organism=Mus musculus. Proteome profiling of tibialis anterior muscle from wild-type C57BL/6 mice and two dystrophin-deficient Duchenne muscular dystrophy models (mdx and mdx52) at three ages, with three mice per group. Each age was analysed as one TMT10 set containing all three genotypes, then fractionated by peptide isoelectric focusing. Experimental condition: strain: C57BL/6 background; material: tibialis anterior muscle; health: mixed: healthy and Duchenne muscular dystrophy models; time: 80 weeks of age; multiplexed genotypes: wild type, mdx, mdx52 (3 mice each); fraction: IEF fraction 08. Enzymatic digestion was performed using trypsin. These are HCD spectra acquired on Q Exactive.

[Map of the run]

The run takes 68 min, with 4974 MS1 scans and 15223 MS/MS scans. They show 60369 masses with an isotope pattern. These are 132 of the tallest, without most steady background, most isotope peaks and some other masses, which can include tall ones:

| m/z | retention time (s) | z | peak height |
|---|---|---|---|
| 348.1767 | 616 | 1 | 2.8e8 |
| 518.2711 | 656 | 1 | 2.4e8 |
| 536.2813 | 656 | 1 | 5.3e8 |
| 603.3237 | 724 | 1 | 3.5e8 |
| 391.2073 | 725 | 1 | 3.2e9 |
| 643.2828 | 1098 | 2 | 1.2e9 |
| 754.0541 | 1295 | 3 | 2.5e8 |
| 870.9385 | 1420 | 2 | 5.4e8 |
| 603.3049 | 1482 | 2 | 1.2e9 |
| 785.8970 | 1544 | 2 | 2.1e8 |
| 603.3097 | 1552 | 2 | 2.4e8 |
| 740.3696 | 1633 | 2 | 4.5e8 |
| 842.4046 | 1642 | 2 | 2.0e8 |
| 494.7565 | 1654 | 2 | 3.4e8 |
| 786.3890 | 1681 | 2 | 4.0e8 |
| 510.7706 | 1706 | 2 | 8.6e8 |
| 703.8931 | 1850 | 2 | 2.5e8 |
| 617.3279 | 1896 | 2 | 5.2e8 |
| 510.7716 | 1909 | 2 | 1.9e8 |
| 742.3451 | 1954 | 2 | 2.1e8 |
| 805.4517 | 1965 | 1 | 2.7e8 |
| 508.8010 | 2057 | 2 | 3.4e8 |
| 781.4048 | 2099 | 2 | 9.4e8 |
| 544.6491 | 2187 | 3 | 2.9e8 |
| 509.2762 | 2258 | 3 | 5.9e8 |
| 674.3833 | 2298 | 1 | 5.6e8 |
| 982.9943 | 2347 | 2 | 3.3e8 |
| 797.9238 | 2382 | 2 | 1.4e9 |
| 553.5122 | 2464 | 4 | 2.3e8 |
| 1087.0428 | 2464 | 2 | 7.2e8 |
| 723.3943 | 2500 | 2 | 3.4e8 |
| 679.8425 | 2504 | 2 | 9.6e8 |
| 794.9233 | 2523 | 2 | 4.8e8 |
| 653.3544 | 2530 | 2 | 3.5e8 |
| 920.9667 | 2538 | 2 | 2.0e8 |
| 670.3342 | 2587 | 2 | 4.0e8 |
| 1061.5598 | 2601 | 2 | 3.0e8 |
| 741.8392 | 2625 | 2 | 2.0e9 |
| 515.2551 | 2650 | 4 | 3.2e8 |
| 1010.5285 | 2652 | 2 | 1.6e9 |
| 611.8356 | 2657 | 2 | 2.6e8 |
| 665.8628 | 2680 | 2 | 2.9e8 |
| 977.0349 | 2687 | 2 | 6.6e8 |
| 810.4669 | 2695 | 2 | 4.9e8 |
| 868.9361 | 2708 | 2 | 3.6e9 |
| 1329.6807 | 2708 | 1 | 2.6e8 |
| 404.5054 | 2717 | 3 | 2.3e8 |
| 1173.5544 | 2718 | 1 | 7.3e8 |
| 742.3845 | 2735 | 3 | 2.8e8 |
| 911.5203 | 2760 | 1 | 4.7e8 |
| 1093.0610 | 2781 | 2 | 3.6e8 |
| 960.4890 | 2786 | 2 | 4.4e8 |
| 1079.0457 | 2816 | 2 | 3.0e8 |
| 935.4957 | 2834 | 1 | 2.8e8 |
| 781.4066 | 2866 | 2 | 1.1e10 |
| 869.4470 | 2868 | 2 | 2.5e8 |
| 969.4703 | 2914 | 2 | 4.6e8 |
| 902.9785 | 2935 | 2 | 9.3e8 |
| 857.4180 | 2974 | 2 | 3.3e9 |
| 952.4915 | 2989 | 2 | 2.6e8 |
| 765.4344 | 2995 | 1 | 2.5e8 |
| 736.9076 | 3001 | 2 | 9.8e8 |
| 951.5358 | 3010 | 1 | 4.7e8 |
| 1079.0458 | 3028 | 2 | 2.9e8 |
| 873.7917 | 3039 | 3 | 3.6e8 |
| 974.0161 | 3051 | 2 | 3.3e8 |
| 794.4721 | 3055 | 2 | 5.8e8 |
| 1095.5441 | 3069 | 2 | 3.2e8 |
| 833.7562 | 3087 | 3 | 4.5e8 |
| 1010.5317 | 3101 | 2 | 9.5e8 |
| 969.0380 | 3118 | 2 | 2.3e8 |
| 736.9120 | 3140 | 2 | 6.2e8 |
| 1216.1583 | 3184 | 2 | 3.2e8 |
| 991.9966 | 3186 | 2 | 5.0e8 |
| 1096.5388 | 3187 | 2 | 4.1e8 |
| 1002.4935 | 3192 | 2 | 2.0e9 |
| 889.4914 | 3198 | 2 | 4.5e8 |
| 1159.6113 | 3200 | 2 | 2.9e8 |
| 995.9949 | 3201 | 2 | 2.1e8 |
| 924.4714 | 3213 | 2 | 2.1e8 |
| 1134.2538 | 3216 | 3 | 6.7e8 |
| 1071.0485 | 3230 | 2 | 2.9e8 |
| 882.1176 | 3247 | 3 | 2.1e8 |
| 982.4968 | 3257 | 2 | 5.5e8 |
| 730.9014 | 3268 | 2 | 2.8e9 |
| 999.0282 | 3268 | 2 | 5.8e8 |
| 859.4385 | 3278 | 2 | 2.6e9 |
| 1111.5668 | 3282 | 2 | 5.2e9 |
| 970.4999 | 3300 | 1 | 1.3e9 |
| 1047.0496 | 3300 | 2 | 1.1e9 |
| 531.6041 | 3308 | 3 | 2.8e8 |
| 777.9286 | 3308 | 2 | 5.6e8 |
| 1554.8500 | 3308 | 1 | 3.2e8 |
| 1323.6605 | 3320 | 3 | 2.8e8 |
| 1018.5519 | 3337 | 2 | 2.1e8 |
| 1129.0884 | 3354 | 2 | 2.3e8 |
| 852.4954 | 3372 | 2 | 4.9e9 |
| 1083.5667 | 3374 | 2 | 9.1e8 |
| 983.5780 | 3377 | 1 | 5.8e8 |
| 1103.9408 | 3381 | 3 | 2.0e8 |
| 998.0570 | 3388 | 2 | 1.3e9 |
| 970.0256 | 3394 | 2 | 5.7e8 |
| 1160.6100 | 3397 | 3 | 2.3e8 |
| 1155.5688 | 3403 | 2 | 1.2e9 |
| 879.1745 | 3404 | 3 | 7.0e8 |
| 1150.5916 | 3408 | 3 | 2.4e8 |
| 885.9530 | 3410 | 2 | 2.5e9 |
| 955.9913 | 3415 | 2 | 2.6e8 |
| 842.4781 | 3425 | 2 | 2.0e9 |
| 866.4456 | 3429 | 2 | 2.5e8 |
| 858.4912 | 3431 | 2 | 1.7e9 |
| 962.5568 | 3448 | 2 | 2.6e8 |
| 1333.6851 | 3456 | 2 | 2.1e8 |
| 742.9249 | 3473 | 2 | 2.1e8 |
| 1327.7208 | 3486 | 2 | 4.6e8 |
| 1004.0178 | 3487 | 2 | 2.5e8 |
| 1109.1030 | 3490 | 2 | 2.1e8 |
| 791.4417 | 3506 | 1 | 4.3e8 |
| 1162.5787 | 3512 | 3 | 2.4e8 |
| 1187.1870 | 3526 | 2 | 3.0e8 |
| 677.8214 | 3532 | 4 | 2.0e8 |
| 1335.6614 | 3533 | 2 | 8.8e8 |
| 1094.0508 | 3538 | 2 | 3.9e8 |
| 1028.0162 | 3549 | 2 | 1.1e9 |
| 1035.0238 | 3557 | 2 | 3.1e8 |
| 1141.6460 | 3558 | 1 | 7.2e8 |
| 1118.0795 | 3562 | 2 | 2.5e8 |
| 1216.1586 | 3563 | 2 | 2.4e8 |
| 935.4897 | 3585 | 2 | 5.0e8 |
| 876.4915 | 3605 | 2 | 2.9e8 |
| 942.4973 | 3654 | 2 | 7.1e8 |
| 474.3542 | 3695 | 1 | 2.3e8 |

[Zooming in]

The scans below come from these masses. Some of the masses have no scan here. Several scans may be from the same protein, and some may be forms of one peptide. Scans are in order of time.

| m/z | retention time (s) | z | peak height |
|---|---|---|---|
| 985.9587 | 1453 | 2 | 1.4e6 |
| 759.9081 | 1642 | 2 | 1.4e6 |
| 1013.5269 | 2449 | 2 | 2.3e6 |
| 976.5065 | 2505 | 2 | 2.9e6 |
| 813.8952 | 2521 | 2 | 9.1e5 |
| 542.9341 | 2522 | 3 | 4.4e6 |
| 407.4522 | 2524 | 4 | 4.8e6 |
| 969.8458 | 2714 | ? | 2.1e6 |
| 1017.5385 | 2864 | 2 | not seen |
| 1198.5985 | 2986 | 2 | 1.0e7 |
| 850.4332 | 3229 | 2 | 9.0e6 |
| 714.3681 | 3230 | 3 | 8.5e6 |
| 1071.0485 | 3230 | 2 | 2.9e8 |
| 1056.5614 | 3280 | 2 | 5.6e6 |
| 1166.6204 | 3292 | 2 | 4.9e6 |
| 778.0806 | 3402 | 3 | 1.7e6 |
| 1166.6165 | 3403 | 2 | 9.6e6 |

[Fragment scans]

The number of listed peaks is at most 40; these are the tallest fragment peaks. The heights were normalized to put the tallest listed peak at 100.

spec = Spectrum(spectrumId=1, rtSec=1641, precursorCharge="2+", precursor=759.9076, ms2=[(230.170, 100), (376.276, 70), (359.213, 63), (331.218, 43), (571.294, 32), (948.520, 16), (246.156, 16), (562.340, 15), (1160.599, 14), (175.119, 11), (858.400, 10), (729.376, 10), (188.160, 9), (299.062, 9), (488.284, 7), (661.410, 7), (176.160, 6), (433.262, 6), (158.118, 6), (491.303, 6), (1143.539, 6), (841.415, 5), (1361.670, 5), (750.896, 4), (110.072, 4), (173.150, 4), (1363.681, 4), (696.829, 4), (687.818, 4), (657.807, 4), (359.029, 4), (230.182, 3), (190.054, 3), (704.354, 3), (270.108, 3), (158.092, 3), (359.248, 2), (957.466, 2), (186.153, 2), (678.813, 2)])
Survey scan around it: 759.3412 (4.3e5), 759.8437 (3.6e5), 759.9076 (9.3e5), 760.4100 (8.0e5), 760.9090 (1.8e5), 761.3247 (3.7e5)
Proposed peptide: [TMT6plex]-EPDGTEVADK[TMT6plex], probability 99%
From: Myosin-4 (Myh4, Q5SX39) (or a close relative)
Peak assignments:
230.170 → intact tag
270.108 → internal PDG
331.218 → a1
359.213 → b1
359.248 → y1-NH3
376.276 → y1
491.303 → y2
562.340 → y3
571.294 → b3
661.410 → y4
750.896 → parent-H2O^2+
858.400 → b6
948.520 → y7
957.466 → b7
1143.539 → b9
1160.599 → y9

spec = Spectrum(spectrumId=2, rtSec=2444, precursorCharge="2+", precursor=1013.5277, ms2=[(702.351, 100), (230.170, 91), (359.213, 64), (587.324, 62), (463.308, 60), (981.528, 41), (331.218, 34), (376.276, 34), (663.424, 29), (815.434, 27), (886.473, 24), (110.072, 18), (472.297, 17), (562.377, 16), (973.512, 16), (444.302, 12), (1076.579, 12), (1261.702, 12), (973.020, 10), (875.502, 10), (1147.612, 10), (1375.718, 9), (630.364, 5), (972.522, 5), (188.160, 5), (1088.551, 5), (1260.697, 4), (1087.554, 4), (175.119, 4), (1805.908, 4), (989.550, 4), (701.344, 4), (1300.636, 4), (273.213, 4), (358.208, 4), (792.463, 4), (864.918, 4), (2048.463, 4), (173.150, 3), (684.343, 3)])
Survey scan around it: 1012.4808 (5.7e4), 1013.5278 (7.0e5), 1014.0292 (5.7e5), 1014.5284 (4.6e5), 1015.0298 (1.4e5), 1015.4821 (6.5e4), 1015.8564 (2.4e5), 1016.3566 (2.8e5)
Proposed peptide: [TMT6plex]-EIDDLASNM[Oxidation]ETVSK[TMT6plex], probability 99%
From: Myosin-4 (Myh4, Q5SX39)
Peak assignments:
230.170 → intact tag
331.218 → a1
359.213 → b1
376.276 → y1
444.302 → a2
463.308 → y2
472.297 → b2
562.377 → y3
587.324 → b3
663.424 → y4
684.343 → b4-H2O
702.351 → b4
792.463 → y5
815.434 → b5
875.502 → y6-CH4SO
886.473 → b6
973.512 → b7
981.528 → parent-CH4SO^2+
989.550 → y7-CH4SO
1076.579 → y8-CH4SO
1087.554 → b8
1088.551 → b8 M+1
1147.612 → y9-CH4SO
1260.697 → y10-CH4SO
1375.718 → y11-CH4SO

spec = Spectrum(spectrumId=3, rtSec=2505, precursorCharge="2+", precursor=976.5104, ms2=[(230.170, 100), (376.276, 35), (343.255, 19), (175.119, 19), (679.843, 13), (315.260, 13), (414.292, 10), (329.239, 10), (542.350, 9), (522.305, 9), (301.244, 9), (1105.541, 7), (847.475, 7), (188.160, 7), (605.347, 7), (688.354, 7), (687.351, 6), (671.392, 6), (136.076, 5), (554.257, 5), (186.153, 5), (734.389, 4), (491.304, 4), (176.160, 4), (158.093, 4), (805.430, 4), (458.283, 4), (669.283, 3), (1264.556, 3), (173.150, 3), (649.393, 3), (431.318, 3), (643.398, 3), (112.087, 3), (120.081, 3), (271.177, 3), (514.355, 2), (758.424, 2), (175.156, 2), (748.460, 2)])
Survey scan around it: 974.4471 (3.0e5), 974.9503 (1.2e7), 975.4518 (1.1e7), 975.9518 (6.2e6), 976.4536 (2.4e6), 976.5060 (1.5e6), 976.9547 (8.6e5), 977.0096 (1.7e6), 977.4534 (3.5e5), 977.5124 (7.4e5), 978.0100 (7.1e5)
Proposed peptide: [TMT6plex]-LAQESTMDIENDK[TMT6plex], probability 99%
From: Myosin-4 (Myh4, Q5SX39) (or a close relative)
Peak assignments:
230.170 → intact tag
315.260 → a1
343.255 → b1
376.276 → y1
414.292 → b2
491.304 → y2
514.355 → a3
542.350 → b3
605.347 → y3
643.398 → a4
671.392 → b4
734.389 → y4
758.424 → b5
847.475 → y5
1105.541 → b8

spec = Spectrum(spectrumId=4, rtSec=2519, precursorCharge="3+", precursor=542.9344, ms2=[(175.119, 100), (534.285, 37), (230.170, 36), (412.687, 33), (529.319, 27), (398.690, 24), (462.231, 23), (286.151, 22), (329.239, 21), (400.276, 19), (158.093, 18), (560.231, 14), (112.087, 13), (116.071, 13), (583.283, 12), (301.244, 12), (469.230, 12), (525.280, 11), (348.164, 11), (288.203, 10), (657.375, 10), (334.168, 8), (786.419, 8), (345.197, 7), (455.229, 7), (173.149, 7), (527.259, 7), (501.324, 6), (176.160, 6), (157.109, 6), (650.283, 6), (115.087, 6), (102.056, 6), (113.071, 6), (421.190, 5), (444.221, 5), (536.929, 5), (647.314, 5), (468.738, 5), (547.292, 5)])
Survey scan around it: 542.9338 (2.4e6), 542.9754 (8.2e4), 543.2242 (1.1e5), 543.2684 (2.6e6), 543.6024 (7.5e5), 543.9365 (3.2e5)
Proposed peptide: [TMT6plex]-VAEQELLDASER with a calcium ion in place of two protons (+37.947 Da) (unlocalised), probability 90%
From: Myosin-4 (Myh4, Q5SX39)
Peak assignments:
102.056 → E immonium
112.087 → R-NH3 immonium
157.109 → y1-H2O
158.093 → y1-NH3
175.119 → y1
230.170 → intact tag
286.151 → y2-H2O
301.244 → a1
329.239 → b1
400.276 → b2
421.190 → y7^2+
444.221 → y4-H2O
462.231 → y4
501.324 → a3
529.319 → b3
536.929 → parent-H2O^3+
657.375 → b4
786.419 → b5

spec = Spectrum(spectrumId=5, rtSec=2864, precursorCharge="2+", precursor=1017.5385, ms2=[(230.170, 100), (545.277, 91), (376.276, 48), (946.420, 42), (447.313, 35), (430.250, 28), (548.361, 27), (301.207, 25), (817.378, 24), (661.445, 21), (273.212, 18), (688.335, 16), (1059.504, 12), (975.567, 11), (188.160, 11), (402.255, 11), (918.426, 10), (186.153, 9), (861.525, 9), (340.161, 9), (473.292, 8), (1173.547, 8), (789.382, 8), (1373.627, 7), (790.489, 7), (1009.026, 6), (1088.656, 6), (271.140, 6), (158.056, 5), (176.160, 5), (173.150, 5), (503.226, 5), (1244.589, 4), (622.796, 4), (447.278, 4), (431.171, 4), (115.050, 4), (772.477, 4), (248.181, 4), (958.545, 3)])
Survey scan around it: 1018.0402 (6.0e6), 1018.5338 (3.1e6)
Proposed peptide: [TMT6plex]-AEDE[Methyl]EEINAELTAK[TMT6plex], probability 90%
From: Myosin-4 (Myh4, Q5SX39) (or a close relative)
Peak assignments:
230.170 → intact tag
273.212 → a1
301.207 → b1
376.276 → y1
402.255 → a2
430.250 → b2
447.313 → y2
545.277 → b3
548.361 → y3
661.445 → y4
688.335 → b4
772.477 → y5-H2O
789.382 → a5
790.489 → y5
817.378 → b5
861.525 → y6
918.426 → a6
946.420 → b6
958.545 → y7-NH3
975.567 → y7
1009.026 → parent-NH3^2+
1059.504 → b7
1088.656 → y8
1173.547 → b8
1244.589 → b9
1373.627 → b10

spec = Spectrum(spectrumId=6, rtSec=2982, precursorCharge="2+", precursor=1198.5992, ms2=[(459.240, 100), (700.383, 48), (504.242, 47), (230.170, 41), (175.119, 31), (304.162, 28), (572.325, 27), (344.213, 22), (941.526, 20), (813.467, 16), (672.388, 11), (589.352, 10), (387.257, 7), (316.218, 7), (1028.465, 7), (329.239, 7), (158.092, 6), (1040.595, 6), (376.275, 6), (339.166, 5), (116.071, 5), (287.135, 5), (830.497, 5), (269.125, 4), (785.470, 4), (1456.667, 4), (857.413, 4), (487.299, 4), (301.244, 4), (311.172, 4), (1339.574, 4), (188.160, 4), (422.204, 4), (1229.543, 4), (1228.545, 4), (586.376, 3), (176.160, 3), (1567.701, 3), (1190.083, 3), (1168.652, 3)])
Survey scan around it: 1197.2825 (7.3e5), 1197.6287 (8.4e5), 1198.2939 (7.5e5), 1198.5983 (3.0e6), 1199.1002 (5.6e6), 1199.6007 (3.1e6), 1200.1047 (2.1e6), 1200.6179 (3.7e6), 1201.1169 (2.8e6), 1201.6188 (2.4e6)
Proposed peptide: [TMT6plex]-NDLQLQVQAEAD[Dehydrated]GLADAEER, probability 45% / [TMT6plex]-NDLQLQVQAEADGLAD[Dehydrated]AEER, probability 40%
The site of the modification is ambiguous.
From: Myosin-4 (Myh4, Q5SX39)
Peak assignments (top candidate):
158.092 → y1-NH3
175.119 → y1
230.170 → intact tag
287.135 → y2-NH3
304.162 → y2
316.218 → a1
339.166 → internal AD[Dehydrated]GL
344.213 → b1
459.240 → b2
504.242 → y4
572.325 → b3
672.388 → a4
700.383 → b4
785.470 → a5
813.467 → b5
941.526 → b6
1028.465 → y10
1040.595 → b7
1168.652 → b8
1190.083 → parent-NH3^2+
1228.545 → y12
1229.543 → y12 M+1
1339.574 → y13-NH3

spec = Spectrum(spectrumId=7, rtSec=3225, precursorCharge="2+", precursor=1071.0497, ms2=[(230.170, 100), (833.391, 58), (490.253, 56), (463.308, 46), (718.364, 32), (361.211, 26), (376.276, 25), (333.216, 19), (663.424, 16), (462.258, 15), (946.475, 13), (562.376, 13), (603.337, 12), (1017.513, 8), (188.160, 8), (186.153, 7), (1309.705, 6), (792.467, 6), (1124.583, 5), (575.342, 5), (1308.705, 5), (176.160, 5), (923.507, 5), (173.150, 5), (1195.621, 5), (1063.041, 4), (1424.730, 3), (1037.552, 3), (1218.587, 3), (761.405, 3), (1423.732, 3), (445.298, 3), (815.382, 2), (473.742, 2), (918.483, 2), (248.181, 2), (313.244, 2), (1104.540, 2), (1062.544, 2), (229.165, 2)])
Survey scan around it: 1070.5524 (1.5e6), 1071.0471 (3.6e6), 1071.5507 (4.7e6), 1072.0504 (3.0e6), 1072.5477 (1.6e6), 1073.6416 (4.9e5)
Relative to scan 2, this peptide measures about 115.04 Da heavier. Shared peaks include that scan's y1, y2, y3, y4 and y5.
Proposed peptide: [TMT6plex]-MEIDDLASNMETVSK[TMT6plex], probability 99%
From: Myosin-4 (Myh4, Q5SX39)
Peak assignments:
230.170 → intact tag
333.216 → a1
361.211 → b1
376.276 → y1
445.298 → y2-H2O
462.258 → a2
463.308 → y2
490.253 → b2
562.376 → y3
575.342 → a3
603.337 → b3
663.424 → y4
718.364 → b4
792.467 → y5
815.382 → b5-H2O
833.391 → b5
918.483 → a6
923.507 → y6
946.475 → b6
1017.513 → b7
1037.552 → y7
1062.544 → parent-NH3^2+
1063.041 → parent-NH3^2+ M+1
1104.540 → b8
1124.583 → y8
1195.621 → y9
1218.587 → b9
1308.705 → y10
1309.705 → y10 M+1
1423.732 → y11
1424.730 → y11 M+1

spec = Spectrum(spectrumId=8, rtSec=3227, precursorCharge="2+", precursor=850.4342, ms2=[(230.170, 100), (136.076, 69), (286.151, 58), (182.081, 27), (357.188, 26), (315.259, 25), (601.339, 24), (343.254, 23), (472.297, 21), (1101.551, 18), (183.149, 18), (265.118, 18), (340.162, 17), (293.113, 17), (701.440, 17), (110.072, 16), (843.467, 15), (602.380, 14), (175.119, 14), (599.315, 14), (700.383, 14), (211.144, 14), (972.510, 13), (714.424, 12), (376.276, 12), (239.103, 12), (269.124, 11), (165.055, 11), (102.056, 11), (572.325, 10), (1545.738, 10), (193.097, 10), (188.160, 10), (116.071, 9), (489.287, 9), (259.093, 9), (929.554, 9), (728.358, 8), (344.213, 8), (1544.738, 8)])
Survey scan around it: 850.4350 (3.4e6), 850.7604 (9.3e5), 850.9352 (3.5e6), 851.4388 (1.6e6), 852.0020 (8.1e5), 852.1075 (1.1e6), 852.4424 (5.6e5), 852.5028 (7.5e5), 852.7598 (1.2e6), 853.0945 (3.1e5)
Proposed peptide: [TMT6plex]-IEELEEEIEAE[Dehydrated]R, probability 45% / [TMT6plex]-IEELEEELEAE[Dehydrated]R, probability 45%
Leucine and isoleucine cannot be told apart here.
From: Myosin-4 (Myh4, Q5SX39) (or a close relative)
Peak assignments (top candidate):
102.056 → E immonium
175.119 → y1
230.170 → intact tag
269.124 → y2-NH3
286.151 → y2
315.259 → a1
340.162 → y3-NH3
343.254 → b1
357.188 → y3
472.297 → b2
599.315 → y5
601.339 → b3
714.424 → b4
728.358 → y6
843.467 → b5
972.510 → b6
1101.551 → b7

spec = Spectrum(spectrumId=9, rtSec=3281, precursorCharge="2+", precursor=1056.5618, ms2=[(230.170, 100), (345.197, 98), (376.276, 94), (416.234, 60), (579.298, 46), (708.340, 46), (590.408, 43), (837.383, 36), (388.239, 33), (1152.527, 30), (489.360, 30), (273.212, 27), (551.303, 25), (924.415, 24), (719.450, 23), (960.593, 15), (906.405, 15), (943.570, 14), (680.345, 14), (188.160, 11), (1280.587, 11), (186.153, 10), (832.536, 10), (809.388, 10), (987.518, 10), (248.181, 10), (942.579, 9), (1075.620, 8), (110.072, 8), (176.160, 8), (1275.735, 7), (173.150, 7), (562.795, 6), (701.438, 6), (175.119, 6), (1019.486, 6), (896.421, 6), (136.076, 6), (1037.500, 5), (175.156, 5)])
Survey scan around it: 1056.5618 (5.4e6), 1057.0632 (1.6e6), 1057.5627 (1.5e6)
Proposed peptide: [TMT6plex]-N[Deamidated]AYEESLDQLETLK[TMT6plex], probability 99%
From: Myosin-4 (Myh4, Q5SX39) (or a close relative)
Peak assignments:
136.076 → Y immonium
230.170 → intact tag
345.197 → b1
376.276 → y1
388.239 → a2
416.234 → b2
489.360 → y2
551.303 → a3
579.298 → b3
590.408 → y3
680.345 → a4
701.438 → y4-H2O
708.340 → b4
719.450 → y4
809.388 → a5
832.536 → y5
837.383 → b5
896.421 → a6
906.405 → b6-H2O
924.415 → b6
942.579 → y6-H2O
943.570 → y6-NH3
960.593 → y6
1019.486 → b7-H2O
1037.500 → b7
1075.620 → y7
1152.527 → b8
1275.735 → y9
1280.587 → b9

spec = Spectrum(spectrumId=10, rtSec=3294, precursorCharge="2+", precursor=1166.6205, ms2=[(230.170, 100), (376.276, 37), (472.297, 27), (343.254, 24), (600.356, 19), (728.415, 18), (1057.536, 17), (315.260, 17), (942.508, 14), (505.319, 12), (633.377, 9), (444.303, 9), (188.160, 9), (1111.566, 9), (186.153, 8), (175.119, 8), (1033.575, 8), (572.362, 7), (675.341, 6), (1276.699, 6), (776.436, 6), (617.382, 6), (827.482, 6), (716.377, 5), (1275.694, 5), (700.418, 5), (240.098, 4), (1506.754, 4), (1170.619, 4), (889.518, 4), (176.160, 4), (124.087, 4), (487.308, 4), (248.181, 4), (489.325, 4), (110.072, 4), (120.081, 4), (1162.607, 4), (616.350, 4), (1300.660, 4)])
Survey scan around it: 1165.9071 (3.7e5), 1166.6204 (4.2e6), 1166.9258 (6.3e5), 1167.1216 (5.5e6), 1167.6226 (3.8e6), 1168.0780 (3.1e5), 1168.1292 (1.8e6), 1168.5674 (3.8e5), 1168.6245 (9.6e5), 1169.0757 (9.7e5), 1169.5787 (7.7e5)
Proposed peptide: [TMT6plex]-LEQQVDDLEGSLE[Methyl]QEK[TMT6plex], probability 90%
From: Myosin-4 (Myh4, Q5SX39) (or a close relative)
Peak assignments:
230.170 → intact tag
315.260 → a1
343.254 → b1
376.276 → y1
444.303 → a2
472.297 → b2
487.308 → y2-H2O
505.319 → y2
572.362 → a3
600.356 → b3
616.350 → y3-NH3
633.377 → y3
700.418 → a4
728.415 → b4
776.436 → y4
827.482 → b5
889.518 → y5
942.508 → b6
1033.575 → y7
1057.536 → b7
1162.607 → y8
1170.619 → b8
1275.694 → y9
1276.699 → y9 M+1

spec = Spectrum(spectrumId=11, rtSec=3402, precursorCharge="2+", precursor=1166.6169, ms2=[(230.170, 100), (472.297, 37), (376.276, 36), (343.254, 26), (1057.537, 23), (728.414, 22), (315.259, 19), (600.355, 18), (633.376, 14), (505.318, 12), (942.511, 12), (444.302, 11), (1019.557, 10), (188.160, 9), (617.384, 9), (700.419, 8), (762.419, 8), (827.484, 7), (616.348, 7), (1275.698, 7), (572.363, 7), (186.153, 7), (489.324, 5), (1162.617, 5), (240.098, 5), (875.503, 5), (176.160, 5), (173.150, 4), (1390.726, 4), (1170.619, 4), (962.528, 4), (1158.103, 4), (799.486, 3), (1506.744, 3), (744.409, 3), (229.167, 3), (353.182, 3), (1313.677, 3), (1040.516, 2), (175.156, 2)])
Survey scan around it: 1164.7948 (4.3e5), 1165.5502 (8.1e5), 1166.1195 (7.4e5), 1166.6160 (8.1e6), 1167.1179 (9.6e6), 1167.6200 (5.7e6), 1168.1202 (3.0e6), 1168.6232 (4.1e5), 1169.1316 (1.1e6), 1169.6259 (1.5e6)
The same precursor as scan 10, but 2 min later. A modification may sit on another residue here, which would move the fragments between the two sites. The peaks in common include scan 10's b6, b7, b8, y1, y2, y3, y8 and y9.
Proposed peptide: [TMT6plex]-LEQQVDDLE[Methyl]GSLEQEK[TMT6plex], probability 90%
From: Myosin-4 (Myh4, Q5SX39) (or a close relative)
Peak assignments:
230.170 → intact tag
315.259 → a1
343.254 → b1
376.276 → y1
444.302 → a2
472.297 → b2
505.318 → y2
572.363 → a3
600.355 → b3
616.348 → y3-NH3
633.376 → y3
700.419 → a4
728.414 → b4
744.409 → y4-H2O
762.419 → y4
799.486 → a5
827.484 → b5
875.503 → y5
942.511 → b6
962.528 → y6
1019.557 → y7
1040.516 → b7-NH3
1057.537 → b7
1158.103 → parent-NH3^2+
1162.617 → y8
1170.619 → b8
1275.698 → y9
1313.677 → b9
1390.726 → y10

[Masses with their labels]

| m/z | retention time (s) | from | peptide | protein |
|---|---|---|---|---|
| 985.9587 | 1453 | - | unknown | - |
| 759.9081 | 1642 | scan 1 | [TMT6plex]-EPDGTEVADK[TMT6plex] | Myh4 (or a close relative) |
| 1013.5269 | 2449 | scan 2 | [TMT6plex]-EIDDLASNM[Oxidation]ETVSK[TMT6plex] | Myh4 |
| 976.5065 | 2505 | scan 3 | [TMT6plex]-LAQESTMDIENDK[TMT6plex] | Myh4 (or a close relative) |
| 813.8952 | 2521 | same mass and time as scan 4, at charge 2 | [TMT6plex]-VAEQELLDASER with a calcium ion in place of two protons (+37.947 Da); the site is not settled | Myh4 |
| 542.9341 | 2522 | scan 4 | [TMT6plex]-VAEQELLDASER plus a calcium ion in place of two protons (+37.947 Da), site not determined | Myh4 |
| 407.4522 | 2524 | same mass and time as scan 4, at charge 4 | [TMT6plex]-VAEQELLDASER and a calcium ion in place of two protons (+37.947 Da), position not fixed by the fragments | Myh4 |
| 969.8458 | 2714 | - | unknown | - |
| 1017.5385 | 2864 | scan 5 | [TMT6plex]-AEDE[Methyl]EEINAELTAK[TMT6plex] | Myh4 (or a close relative) |
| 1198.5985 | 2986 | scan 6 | [TMT6plex]-NDLQLQVQAEAD[Dehydrated]GLADAEER (site uncertain) | Myh4 |
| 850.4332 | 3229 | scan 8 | [TMT6plex]-IEELEEEIEAE[Dehydrated]R (I or L uncertain) | Myh4 (or a close relative) |
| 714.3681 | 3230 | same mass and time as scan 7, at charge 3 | [TMT6plex]-MEIDDLASNMETVSK[TMT6plex] | Myh4 |
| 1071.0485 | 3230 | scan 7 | [TMT6plex]-MEIDDLASNMETVSK[TMT6plex] | Myh4 |
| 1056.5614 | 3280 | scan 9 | [TMT6plex]-N[Deamidated]AYEESLDQLETLK[TMT6plex] | Myh4 (or a close relative) |
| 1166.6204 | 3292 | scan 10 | [TMT6plex]-LEQQVDDLEGSLE[Methyl]QEK[TMT6plex] | Myh4 (or a close relative) |
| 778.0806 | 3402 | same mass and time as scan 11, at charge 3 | [TMT6plex]-LEQQVDDLE[Methyl]GSLEQEK[TMT6plex] | Myh4 (or a close relative) |
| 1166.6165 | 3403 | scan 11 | [TMT6plex]-LEQQVDDLE[Methyl]GSLEQEK[TMT6plex] | Myh4 (or a close relative) |

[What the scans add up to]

- Scans 1, 2, 3, 4, 5, 6, 7, 8, 9, 10 and 11: 10 peptides of Myosin-4 (Myh4, Q5SX39). These scans cover residues 377-386, 889-908, 930-943, 1031-1046, 1065-1077, 1119-1130, 1230-1244, 1490-1503 and 1705-1716 of its 1939 residues. 6 of the peptides could also come from a close relative.